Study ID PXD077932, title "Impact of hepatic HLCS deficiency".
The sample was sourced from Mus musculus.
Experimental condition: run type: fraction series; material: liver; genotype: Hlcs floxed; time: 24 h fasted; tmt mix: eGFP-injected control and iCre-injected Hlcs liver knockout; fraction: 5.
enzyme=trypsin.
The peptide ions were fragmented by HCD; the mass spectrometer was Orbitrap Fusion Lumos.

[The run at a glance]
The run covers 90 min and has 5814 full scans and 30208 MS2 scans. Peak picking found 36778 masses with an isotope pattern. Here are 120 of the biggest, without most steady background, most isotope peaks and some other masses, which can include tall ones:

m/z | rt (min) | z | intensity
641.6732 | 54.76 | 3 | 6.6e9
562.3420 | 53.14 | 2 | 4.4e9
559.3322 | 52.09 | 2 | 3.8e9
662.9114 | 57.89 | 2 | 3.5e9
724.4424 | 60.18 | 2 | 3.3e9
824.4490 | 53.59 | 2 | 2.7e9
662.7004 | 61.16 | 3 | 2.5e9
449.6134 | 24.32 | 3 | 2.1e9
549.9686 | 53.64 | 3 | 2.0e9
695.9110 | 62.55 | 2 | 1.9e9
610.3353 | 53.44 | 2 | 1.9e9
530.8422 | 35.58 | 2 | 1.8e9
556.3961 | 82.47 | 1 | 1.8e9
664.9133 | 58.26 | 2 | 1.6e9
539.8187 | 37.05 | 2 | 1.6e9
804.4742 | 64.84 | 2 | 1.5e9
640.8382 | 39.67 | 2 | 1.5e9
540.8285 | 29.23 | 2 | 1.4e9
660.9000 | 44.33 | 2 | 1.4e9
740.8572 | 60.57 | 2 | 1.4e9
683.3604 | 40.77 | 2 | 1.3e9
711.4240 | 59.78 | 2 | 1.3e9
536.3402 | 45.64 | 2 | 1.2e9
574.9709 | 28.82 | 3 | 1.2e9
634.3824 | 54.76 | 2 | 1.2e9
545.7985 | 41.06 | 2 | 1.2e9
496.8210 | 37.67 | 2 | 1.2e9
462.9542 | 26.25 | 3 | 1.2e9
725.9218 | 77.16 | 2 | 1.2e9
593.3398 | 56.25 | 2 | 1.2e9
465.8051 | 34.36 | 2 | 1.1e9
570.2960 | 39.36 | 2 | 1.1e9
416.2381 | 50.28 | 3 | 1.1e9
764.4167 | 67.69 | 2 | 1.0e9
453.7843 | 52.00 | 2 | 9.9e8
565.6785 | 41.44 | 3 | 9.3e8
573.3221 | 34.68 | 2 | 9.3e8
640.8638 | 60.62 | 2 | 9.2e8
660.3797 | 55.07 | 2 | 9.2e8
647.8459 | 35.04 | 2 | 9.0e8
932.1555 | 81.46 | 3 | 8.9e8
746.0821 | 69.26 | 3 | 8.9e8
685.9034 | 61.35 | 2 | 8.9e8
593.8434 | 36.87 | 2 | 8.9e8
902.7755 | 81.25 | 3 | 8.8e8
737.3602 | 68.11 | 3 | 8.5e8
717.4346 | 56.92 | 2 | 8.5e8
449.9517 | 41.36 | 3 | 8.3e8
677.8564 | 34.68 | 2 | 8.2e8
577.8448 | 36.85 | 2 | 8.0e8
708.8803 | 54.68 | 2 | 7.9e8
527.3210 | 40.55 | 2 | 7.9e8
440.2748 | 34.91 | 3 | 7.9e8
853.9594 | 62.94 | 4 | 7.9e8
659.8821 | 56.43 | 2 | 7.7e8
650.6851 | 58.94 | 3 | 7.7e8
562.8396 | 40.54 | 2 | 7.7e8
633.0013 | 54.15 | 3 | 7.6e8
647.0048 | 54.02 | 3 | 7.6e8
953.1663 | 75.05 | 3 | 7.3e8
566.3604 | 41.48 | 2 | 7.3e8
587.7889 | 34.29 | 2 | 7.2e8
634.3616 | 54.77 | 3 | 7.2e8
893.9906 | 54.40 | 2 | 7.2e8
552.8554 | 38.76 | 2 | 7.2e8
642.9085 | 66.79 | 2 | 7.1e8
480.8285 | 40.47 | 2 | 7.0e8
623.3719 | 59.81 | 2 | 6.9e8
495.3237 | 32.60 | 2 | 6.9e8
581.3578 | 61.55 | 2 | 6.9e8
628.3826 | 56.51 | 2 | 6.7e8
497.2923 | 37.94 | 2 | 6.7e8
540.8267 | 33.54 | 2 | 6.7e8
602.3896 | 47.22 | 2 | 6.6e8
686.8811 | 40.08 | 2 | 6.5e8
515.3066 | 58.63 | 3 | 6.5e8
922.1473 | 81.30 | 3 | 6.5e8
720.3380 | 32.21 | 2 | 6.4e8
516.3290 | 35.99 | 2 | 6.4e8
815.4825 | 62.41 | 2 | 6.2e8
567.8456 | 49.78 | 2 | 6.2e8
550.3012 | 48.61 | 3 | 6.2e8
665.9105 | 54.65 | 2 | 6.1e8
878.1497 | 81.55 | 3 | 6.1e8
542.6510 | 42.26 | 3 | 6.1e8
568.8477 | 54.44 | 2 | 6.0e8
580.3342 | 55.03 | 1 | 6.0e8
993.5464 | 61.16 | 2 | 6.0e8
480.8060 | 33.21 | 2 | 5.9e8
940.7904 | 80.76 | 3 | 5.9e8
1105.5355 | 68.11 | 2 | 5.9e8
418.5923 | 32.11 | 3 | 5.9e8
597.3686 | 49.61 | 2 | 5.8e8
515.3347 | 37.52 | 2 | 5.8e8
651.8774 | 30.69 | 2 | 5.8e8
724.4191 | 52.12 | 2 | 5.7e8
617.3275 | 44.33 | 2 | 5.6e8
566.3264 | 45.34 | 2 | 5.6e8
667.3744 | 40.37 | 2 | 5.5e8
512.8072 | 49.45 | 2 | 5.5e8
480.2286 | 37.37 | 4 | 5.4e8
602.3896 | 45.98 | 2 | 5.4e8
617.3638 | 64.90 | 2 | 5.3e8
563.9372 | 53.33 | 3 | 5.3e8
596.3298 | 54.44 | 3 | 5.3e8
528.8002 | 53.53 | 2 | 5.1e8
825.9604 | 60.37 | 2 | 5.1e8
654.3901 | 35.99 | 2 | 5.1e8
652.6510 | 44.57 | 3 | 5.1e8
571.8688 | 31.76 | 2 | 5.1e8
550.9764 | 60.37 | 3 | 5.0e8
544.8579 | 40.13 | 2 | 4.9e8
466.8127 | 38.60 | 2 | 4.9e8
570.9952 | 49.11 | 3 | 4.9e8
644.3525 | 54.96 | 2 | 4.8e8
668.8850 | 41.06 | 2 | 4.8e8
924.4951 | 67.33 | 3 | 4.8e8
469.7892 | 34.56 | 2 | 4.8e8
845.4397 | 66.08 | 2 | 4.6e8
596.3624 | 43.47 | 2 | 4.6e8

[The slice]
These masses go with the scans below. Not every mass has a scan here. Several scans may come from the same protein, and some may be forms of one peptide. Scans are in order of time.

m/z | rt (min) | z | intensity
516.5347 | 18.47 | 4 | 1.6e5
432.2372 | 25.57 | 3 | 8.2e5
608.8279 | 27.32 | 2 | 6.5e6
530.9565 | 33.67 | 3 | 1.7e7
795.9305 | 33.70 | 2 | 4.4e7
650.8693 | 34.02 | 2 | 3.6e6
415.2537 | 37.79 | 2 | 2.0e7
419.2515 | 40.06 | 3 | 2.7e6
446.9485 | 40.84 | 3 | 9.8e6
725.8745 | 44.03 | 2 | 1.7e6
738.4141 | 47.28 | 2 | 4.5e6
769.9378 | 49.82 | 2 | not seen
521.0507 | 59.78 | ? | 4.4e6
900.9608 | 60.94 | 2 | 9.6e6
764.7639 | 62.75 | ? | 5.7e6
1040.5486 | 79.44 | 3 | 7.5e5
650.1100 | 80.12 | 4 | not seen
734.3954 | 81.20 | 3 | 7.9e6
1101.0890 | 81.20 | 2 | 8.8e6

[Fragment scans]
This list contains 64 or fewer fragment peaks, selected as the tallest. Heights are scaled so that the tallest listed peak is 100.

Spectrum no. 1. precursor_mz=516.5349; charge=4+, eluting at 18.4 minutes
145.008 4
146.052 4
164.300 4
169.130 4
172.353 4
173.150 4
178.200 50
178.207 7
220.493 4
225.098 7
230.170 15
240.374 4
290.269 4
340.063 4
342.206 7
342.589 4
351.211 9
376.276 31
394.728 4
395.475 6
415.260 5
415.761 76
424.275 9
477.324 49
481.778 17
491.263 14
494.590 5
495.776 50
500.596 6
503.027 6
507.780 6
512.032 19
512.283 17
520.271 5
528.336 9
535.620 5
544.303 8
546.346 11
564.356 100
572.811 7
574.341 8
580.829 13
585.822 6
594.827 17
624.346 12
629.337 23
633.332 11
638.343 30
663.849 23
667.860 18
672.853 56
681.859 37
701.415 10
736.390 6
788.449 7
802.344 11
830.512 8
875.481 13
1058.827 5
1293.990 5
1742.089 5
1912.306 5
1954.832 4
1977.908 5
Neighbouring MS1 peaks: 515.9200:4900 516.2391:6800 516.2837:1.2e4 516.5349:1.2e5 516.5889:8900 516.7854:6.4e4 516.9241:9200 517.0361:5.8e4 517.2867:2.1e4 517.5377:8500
Candidate peptides:
1. (+229.16)-K(+229.16)QDC(+57.02)PTSSHSTK(+229.16) (0.99)
Peak assignments:
564.356 y3
415.761 b3++
672.853 b8-H2O++
495.776 b4++
477.324 y2
681.859 b8++
376.276 y1
638.343 b7++
629.337 b7-H2O++
512.032 p-H2O++++
594.827 b6++
512.283 p-NH3++++
230.170 whole tag
875.481 y6
546.346 y3-H2O
701.415 y4
351.211 y4++
544.303 b5++
830.512 b3
225.098 internal SH
342.206 y4-H2O++
788.449 y5
585.822 b6-H2O++
500.596 b9+++
394.728 y5++

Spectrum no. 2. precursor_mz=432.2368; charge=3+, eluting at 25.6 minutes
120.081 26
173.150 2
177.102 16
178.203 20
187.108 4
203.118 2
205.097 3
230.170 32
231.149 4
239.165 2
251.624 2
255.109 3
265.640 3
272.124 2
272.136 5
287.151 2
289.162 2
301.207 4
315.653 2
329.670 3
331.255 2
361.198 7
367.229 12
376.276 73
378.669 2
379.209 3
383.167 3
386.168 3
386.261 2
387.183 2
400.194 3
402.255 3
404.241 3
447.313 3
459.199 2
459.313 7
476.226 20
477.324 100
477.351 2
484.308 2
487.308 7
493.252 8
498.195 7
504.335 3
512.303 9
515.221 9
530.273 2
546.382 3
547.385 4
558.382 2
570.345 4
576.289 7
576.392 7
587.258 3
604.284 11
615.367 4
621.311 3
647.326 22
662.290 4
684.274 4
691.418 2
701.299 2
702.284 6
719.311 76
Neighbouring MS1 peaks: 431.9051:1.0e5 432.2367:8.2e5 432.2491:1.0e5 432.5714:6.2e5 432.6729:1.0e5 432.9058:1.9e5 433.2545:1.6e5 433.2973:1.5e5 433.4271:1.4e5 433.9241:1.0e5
Candidate peptides:
1. GFRDQDVTK(+229.16) (0.99)
Peak assignments:
477.324 y2
719.311 b6
376.276 y1
230.170 whole tag
120.081 immonium F
476.226 b4
177.102 a2
604.284 b5
515.221 internal RDQD
576.289 a5
576.392 y3
459.313 y2-H2O
361.198 b3
702.284 b6-NH3
272.136 internal RD
205.097 b2
400.194 internal RDQ
587.258 b5-NH3
459.199 b4-NH3
558.382 y3-H2O
701.299 b6-H2O
239.165 y2++
691.418 y4

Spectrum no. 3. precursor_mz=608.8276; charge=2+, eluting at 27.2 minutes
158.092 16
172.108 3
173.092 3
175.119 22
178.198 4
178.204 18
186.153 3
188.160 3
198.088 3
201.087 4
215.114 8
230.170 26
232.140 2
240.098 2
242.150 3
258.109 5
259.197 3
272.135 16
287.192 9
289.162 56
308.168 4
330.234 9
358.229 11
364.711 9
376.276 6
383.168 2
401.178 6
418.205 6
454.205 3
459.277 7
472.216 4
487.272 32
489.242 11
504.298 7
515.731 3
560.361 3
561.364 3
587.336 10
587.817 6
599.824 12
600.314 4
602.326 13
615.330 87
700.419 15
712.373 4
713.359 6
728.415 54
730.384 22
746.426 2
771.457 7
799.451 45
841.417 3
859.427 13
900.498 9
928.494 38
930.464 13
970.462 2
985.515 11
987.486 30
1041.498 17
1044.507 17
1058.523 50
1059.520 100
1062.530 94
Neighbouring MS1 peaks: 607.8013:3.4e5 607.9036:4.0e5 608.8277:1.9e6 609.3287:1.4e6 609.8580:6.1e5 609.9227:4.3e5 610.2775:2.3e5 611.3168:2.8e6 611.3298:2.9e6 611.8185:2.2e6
Candidate peptides:
1. (+229.16)-GAEQLAEGGR (0.99)
Peak assignments:
615.330 b4
289.162 y3
728.415 b5
799.451 b6
928.494 b7
487.272 b3
230.170 whole tag
175.119 y1
730.384 y7
272.135 y3-NH3
158.092 y1-NH3
700.419 a5
930.464 y9
859.427 y8
602.326 y6
599.824 p-H2O++
489.242 y5
985.515 b8
358.229 b2
587.336 a4
287.192 b1
900.498 a7
330.234 a2
215.114 y2-NH3
459.277 a3
771.457 a6
401.178 y4-NH3
418.205 y4
713.359 y7-NH3
258.109 internal EQ
201.087 internal AE
600.314 p-NH3++
472.216 y5-NH3
712.373 y7-H2O
841.417 y8-H2O
173.092 internal AE-CO
259.197 a1
242.150 internal QL
232.140 y2
240.098 internal EQ-H2O

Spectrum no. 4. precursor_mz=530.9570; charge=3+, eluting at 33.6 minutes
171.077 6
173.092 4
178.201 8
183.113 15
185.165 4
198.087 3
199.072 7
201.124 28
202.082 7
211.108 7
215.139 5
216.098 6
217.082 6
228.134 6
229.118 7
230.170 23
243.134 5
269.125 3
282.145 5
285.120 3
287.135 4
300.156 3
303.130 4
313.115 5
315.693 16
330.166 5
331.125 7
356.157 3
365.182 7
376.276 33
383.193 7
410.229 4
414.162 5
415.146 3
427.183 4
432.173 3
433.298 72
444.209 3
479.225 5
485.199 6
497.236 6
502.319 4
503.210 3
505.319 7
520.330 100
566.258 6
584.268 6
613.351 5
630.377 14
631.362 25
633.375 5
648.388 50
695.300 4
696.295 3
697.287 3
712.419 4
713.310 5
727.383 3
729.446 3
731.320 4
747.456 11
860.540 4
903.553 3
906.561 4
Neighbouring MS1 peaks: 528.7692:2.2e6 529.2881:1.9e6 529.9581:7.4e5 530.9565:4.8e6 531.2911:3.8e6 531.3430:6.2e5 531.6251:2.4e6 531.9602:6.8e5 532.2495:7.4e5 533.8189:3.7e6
Candidate peptides:
1. EVATNSELVQSGK(+229.16) (0.99)
Peak assignments:
520.330 y3
433.298 y2
648.388 y4
376.276 y1
201.124 a2
631.362 y4-NH3
230.170 whole tag
315.693 y4-H2O++
630.377 y4-H2O
747.456 y5
229.118 b2
202.082 internal NS
199.072 internal SE-H2O
331.125 internal NSE
383.193 b4-H2O
211.108 b2-H2O
216.098 internal TN
497.236 b5-H2O
584.268 b6-H2O
217.082 internal SE
228.134 internal VQ
215.139 internal EL-CO
282.145 b3-H2O
243.134 internal EL
713.310 b7-H2O
330.166 internal SEL
313.115 internal NSE-H2O
502.319 y3-H2O
731.320 b7
173.092 internal AT
860.540 y6
303.130 internal TNS
287.135 internal ATN
285.120 internal TNS-H2O
444.209 internal NSEL
269.125 internal ATN-H2O
198.087 internal TN-H2O
729.446 y5-H2O
432.173 internal TNSE
300.156 b3

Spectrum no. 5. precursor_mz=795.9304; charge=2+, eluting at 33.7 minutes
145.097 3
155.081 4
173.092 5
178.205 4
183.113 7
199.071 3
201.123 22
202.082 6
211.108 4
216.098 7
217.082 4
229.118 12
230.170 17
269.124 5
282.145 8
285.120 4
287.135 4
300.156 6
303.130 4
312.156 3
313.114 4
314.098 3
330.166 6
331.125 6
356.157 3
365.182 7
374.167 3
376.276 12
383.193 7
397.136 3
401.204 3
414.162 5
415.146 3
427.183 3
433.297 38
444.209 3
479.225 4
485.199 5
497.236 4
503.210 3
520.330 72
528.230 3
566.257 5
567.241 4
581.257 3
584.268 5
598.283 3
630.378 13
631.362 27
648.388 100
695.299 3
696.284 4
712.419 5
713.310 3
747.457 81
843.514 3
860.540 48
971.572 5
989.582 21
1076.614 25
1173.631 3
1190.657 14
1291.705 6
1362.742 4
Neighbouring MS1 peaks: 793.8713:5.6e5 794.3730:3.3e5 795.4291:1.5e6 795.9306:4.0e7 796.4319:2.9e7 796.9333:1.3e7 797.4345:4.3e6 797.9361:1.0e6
The same neutral mass as scan 4, in a different charge state and at about the same time. Shared peaks include that scan's b2, b3, y1, y2, y3, y4, y5 and y6.
Candidate peptides:
1. EVATNSELVQSGK(+229.16) (0.99)
Peak assignments:
648.388 y4
747.457 y5
520.330 y3
860.540 y6
433.297 y2
631.362 y4-NH3
1076.614 y8
201.123 a2
989.582 y7
230.170 whole tag
1190.657 y9
630.378 y4-H2O
376.276 y1
229.118 b2
282.145 b3-H2O
383.193 b4-H2O
216.098 internal TN
202.082 internal NS
331.125 internal NSE
1291.705 y10
300.156 b3
330.166 internal SEL
584.268 b6-H2O
971.572 y7-H2O
269.124 internal ATN-H2O
173.092 internal AT
1362.742 y11
217.082 internal SE
497.236 b5-H2O
285.120 internal TNS-H2O
211.108 b2-H2O
313.114 internal NSE-H2O
303.130 internal TNS
155.081 internal AT-H2O
287.135 internal ATN
1173.631 y9-NH3
444.209 internal NSEL
843.514 y6-NH3
199.071 internal SE-H2O
401.204 b4
312.156 internal SEL-H2O
713.310 b7-H2O
374.167 internal ATNS
145.097 internal AT-CO

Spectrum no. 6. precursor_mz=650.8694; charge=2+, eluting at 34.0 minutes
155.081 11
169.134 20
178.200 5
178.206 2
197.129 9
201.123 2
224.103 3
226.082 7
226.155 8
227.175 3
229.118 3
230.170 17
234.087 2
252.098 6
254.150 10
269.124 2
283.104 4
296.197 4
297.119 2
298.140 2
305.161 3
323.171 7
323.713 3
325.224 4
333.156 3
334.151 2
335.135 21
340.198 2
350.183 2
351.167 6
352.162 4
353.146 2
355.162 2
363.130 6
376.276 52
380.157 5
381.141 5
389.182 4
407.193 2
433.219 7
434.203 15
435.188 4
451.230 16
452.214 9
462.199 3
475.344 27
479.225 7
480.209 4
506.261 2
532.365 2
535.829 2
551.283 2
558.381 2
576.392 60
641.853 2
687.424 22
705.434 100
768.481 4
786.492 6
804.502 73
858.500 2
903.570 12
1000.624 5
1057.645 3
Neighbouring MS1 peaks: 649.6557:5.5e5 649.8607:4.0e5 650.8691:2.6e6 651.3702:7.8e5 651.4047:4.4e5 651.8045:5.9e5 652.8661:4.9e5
Candidate peptides:
1. ENGPVVETVK(+229.16) (0.99)
Peak assignments:
705.434 y4
804.502 y5
576.392 y3
376.276 y1
475.344 y2
687.424 y4-H2O
169.134 internal PV-CO
230.170 whole tag
903.570 y6
155.081 internal GP
254.150 internal GPV
197.129 internal PV
479.225 b5-H2O
226.082 b2-H2O
786.492 y5-H2O
1000.624 y7
380.157 b4-H2O
381.141 b4-NH3
480.209 b5-NH3
296.197 internal PVV
283.104 b3-H2O
229.118 internal VE
1057.645 y8
558.381 y3-H2O
201.123 internal TV
269.124 internal NGP

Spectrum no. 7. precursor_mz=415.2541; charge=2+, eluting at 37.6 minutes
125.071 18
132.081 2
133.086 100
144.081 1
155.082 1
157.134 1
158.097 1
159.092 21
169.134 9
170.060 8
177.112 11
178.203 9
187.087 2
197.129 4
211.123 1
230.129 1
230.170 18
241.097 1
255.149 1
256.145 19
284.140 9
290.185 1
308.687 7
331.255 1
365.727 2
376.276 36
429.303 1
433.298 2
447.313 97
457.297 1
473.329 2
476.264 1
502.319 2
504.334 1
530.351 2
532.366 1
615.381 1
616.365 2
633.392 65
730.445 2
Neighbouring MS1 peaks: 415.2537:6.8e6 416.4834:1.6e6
Candidate peptides: no confident match

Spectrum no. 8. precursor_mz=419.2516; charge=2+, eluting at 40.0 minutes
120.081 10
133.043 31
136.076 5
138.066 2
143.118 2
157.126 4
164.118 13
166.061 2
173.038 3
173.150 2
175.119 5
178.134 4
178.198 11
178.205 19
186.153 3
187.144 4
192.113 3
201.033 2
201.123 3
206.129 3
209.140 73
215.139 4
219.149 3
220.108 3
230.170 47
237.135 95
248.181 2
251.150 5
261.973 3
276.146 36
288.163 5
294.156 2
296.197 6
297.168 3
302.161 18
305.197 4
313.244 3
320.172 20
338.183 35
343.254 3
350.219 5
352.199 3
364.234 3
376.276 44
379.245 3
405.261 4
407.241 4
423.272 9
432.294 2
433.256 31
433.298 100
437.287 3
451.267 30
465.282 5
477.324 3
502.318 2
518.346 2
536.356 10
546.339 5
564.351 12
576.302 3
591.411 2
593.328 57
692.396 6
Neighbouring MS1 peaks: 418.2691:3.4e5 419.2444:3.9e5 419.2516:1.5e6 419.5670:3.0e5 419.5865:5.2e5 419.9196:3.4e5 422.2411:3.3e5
Candidate peptides: no reliable match

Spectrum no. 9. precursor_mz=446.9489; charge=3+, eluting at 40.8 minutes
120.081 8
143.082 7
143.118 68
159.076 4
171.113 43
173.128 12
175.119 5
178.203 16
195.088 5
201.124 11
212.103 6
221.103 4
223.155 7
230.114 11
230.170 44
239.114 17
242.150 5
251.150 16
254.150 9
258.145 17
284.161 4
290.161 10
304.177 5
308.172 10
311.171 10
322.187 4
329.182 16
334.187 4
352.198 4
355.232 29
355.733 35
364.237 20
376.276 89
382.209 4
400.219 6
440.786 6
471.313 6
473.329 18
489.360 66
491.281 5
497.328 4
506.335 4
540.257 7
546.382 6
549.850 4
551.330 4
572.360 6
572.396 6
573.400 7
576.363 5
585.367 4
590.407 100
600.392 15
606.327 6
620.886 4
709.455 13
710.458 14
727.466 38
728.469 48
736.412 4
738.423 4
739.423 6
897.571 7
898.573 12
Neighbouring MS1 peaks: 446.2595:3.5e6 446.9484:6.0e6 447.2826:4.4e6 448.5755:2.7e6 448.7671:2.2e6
Candidate peptides:
1. VAASLGIHTIK(+229.16) (0.99)
Peak assignments:
590.407 y3
376.276 y1
143.118 a2
489.360 y2
230.170 whole tag
171.113 b2
727.466 y4
355.232 y4-H2O++
364.237 y4++
258.145 internal SLG
239.114 internal HT
329.182 b4
251.150 internal IH
709.455 y4-H2O
173.128 internal SL-CO
230.114 internal AAS
201.124 internal SL
311.171 b4-H2O
308.172 internal GIH
143.082 internal AA
897.571 y6
223.155 internal IH-CO
572.396 y3-H2O
212.103 internal AAS-H2O
242.150 b3
221.103 internal HT-H2O
352.198 internal IHT
159.076 internal AS
334.187 internal IHT-H2O

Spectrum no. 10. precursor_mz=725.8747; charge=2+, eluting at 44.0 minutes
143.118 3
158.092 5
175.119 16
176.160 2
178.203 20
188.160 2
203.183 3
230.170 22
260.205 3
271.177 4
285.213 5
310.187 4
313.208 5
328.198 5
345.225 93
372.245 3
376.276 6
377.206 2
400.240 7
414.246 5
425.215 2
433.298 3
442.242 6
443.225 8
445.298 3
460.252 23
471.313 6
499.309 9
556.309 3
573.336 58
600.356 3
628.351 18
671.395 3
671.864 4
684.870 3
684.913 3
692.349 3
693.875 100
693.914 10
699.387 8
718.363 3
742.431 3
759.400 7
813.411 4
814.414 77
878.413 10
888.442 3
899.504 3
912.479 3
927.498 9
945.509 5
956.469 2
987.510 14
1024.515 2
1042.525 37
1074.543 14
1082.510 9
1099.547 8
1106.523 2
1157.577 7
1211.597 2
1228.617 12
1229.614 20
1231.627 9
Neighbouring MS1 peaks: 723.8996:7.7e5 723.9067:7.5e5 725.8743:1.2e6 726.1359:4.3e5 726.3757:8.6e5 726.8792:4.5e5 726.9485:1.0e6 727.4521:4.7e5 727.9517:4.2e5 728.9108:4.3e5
Candidate peptides:
1. (+229.16)-M(+15.99)SVEADIN(+0.98)GLR (0.99)
Peak assignments:
693.875 p-CH4SO++
345.225 y3
814.414 b6-CH4SO
573.336 y5
1042.525 b8-CH4SO
460.252 y4
230.170 whole tag
628.351 b4-CH4SO
175.119 y1
1074.543 y10
987.510 y9
878.413 b6
499.309 b3-CH4SO
927.498 b7-CH4SO
699.387 b5-CH4SO
443.225 y4-NH3
1099.547 b9-CH4SO
400.240 b2-CH4SO
759.400 y7
442.242 y4-H2O
158.092 y1-NH3
328.198 y3-NH3
271.177 y2-NH3
556.309 y5-NH3
888.442 y8
692.349 b4
377.206 b1
1106.523 b8

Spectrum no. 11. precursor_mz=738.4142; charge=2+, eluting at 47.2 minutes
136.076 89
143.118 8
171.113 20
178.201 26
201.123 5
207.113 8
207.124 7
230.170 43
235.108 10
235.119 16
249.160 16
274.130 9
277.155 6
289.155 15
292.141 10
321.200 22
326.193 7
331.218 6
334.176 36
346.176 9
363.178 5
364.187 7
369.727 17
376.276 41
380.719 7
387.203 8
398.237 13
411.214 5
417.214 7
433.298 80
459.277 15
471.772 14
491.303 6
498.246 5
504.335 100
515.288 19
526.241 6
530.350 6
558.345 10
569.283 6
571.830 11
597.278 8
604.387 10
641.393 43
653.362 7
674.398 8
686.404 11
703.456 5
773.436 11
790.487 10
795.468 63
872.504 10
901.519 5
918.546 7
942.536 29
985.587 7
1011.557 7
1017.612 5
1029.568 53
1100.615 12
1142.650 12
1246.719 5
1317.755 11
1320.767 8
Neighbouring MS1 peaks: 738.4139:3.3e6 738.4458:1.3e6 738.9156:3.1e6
Candidate peptides:
1. VAYISFGPHAGK(+229.16) (0.99)
Peak assignments:
504.335 y3
136.076 immonium Y
433.298 y2
795.468 y6
1029.568 y8
641.393 y4
230.170 whole tag
376.276 y1
334.176 b3
942.536 y7
171.113 b2
515.288 y8++
235.119 internal PH
249.160 internal YI-CO
471.772 y7++
398.237 y6++
1142.650 y9
571.830 y9++
235.108 internal AY
292.141 internal GPH
346.176 internal YIS-H2O
143.118 a2
207.113 internal AY-CO
207.124 internal PH-CO
653.362 y10++
364.187 internal YIS
1011.557 y8-H2O
277.155 internal YI
201.123 internal IS
363.178 internal GPHA

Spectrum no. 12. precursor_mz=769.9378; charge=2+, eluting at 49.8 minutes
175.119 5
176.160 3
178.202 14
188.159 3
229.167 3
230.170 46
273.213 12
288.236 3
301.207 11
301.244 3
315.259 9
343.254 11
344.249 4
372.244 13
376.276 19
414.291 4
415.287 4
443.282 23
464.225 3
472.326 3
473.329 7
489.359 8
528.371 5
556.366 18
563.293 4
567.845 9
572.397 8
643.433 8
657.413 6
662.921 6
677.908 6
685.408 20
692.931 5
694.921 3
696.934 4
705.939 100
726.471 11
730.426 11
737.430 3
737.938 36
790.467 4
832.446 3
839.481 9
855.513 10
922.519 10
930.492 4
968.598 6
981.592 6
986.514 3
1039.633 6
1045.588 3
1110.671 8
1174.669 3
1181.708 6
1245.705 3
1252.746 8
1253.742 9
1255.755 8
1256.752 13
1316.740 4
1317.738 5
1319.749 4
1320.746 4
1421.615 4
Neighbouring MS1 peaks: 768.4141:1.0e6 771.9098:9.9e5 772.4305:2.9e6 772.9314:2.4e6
Candidate peptides:
1. (+229.16)-AAALEM(+15.99)AM(+15.99)IK(+229.16) (0.99)
Peak assignments:
230.170 whole tag
737.938 p-CH4SO++
443.282 b3
685.408 b5
376.276 y1
556.366 b4
372.244 b2
273.213 a1
301.207 b1
839.481 b7-CH4SO
489.359 y2
643.433 y4-CH4SO
572.397 y3-CH4SO
657.413 a5
528.371 a4
344.249 a2
790.467 y5-CH4SO
415.287 a3
986.514 b8-CH4SO
1174.669 y9-CH4SO
832.446 b6

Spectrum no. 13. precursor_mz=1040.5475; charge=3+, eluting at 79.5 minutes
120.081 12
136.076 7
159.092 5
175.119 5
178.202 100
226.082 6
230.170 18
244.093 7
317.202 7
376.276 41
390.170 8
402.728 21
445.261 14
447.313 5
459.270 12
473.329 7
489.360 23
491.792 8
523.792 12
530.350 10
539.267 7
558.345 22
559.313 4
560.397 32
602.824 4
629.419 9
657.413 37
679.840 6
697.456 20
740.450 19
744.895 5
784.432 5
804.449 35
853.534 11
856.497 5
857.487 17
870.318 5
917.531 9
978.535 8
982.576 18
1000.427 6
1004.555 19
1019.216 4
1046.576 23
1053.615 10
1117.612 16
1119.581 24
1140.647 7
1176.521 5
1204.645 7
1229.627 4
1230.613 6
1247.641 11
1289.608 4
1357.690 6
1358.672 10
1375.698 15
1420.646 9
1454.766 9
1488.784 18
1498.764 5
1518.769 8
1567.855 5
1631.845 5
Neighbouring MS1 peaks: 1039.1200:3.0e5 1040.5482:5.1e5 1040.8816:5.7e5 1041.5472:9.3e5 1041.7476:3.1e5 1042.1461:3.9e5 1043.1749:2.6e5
Candidate peptides:
1. (+229.16)-SQIVM(+15.99)LEASAENILQQDFC(+57.02)HAIK(+229.16) (0.99)
Peak assignments:
376.276 y1
657.413 b4
804.449 b5
560.397 y3
1119.581 y7
489.360 y2
1046.576 b7
558.345 b3
697.456 y4
1004.555 y6
740.450 b5-CH4SO
1488.784 y10
230.170 whole tag
982.576 b7-CH4SO
857.487 y5
1117.612 b8
1375.698 y9
445.261 b2
120.081 immonium F
1247.641 y8
853.534 b6-CH4SO
530.350 a3
1358.672 y9-NH3
1053.615 b8-CH4SO
629.419 a4
917.531 b6
1454.766 b12-CH4SO
1518.769 b12
390.170 internal M(+15.99)LE
317.202 b1
244.093 internal EN
1140.647 b9-CH4SO
1204.645 b9
1230.613 y8-NH3
226.082 internal EN-H2O
1357.690 y9-H2O
679.840 y9-NH3++
1567.855 b13-CH4SO
744.895 y10++
1631.845 b13
1019.216 p-CH4SO+++
1229.627 y8-H2O

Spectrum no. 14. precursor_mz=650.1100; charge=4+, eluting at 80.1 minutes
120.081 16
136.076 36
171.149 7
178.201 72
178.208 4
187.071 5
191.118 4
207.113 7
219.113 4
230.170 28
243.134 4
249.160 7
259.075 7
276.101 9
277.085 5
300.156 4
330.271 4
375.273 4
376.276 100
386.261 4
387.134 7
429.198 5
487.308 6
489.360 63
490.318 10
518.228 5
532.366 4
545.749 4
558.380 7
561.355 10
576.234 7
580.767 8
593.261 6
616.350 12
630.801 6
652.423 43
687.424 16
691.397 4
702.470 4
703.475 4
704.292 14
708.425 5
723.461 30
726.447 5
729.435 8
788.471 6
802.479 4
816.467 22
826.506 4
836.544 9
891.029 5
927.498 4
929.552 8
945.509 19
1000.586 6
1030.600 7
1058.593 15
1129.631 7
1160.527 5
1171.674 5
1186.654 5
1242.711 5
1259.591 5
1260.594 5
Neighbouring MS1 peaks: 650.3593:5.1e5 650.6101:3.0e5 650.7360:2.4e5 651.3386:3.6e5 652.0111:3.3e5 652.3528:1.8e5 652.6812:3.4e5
Candidate peptides:
1. ADLEM(+15.99)QIESLK(+229.16)EELAYLK(+229.16) (0.99)
Peak assignments:
376.276 y1
489.360 y2
652.423 y3
136.076 immonium Y
723.461 y4
230.170 whole tag
687.424 internal ESLK(+229.16)
704.292 b6
616.350 internal K(+229.16)EE
276.101 internal M(+15.99)Q
836.544 y5
729.435 internal LK(+229.16)EE
558.380 internal SLK(+229.16)
259.075 internal EM(+15.99)-H2O
576.234 b5
487.308 internal K(+229.16)E
518.228 internal LEM(+15.99)Q
726.447 y8++
891.029 y11++
187.071 b2
429.198 b4
277.085 internal EM(+15.99)
826.506 y10++
300.156 b3
243.134 internal LE

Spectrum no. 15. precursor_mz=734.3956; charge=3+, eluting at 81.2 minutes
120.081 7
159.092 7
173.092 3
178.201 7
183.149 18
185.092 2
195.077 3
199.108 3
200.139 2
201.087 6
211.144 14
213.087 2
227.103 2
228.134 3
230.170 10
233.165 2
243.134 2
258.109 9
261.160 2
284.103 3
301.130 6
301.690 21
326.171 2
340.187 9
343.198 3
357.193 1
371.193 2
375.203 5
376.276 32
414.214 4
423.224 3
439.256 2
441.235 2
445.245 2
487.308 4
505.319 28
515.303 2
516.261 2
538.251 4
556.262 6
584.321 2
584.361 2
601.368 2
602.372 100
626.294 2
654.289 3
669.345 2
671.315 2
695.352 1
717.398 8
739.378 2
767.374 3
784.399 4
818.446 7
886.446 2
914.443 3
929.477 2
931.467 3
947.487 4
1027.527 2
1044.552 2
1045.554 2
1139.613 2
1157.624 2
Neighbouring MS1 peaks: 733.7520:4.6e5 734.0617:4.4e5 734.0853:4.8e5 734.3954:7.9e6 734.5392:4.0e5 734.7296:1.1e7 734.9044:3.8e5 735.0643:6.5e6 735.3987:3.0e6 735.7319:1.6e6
Candidate peptides:
1. AEGLWNLFLPLETDPEK(+229.16) (0.99)
Peak assignments:
602.372 y3
376.276 y1
505.319 y2
301.690 y3++
183.149 internal LP-CO
211.144 internal LP
230.170 whole tag
340.187 internal PLE
258.109 b3
717.398 y4
159.092 immonium W
818.446 y5
120.081 immonium F
556.262 internal PLETD
301.130 internal WN
201.087 b2
375.203 internal NLF
414.214 internal LWN
784.399 b7
947.487 y6
487.308 y2-H2O
199.108 internal PE-CO
914.443 b8-NH3
173.092 a2
931.467 b8
343.198 a4
767.374 b7-NH3
654.289 b6-NH3
228.134 internal NL
243.134 internal LE
1045.554 b9 isotope
371.193 b4
1027.527 b9-NH3
1157.624 y8
1044.552 b9
671.315 b6
929.477 y6-H2O
213.087 internal DP
185.092 internal DP-CO
233.165 internal LF-CO
584.361 y3-H2O
261.160 internal LF
441.235 internal PLET
227.103 internal PE
1139.613 y8-H2O
200.139 internal NL-CO
357.193 internal GLW

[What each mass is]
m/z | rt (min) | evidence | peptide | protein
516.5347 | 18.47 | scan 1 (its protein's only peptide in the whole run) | (+229.16)-K(+229.16)QDC(+57.02)PTSSHSTK(+229.16) | Synrg (rests on one peptide)
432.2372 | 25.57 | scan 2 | GFRDQDVTK(+229.16) | Acad10
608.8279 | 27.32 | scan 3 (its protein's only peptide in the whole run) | (+229.16)-GAEQLAEGGR | Nsun2 (rests on one peptide)
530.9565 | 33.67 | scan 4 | EVATNSELVQSGK(+229.16) | KRT14 of Homo sapiens (or a close relative), a contaminant
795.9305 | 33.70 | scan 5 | EVATNSELVQSGK(+229.16) | KRT14 of Homo sapiens (or a close relative), a contaminant
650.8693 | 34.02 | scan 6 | ENGPVVETVK(+229.16) | Pnpt1
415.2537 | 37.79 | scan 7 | unlabelled | -
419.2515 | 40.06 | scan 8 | unlabelled | -
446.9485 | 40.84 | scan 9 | VAASLGIHTIK(+229.16) | Acad10
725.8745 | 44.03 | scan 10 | (+229.16)-M(+15.99)SVEADIN(+0.98)GLR | KRT14 of Homo sapiens (or a close relative), a contaminant
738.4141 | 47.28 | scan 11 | VAYISFGPHAGK(+229.16) | Rpl14
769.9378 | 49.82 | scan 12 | (+229.16)-AAALEM(+15.99)AM(+15.99)IK(+229.16) | a variant or close relative of Acad10
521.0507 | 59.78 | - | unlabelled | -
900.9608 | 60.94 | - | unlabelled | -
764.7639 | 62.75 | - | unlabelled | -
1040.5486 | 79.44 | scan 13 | (+229.16)-SQIVM(+15.99)LEASAENILQQDFC(+57.02)HAIK(+229.16) | Pnpt1
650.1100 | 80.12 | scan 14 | ADLEM(+15.99)QIESLK(+229.16)EELAYLK(+229.16) | KRT14 of Homo sapiens (or a close relative), a contaminant
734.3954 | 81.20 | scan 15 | AEGLWNLFLPLETDPEK(+229.16) | Acad10
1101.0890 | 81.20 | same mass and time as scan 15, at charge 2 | AEGLWNLFLPLETDPEK(+229.16) | Acad10

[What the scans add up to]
- Scans 2, 9, 12 and 15: 4 peptides of Acyl-CoA dehydrogenase family member 10 (Acad10, Q8K370) or of its close relatives.
- Scans 4, 5, 10 and 14: 3 peptides of Keratin, type I cytoskeletal 14 (KRT14, P02533, Homo sapiens), a common contaminant. These scans cover residues 212-222, 233-250 and 316-328 of its 472 residues. 2 of the peptides could also come from a close relative.
- Scans 6 and 13: 2 peptides of Polyribonucleotide nucleotidyltransferase 1, mitochondrial (Pnpt1, Q8K1R3). These scans cover residues 224-246 and 602-611 of its 783 residues.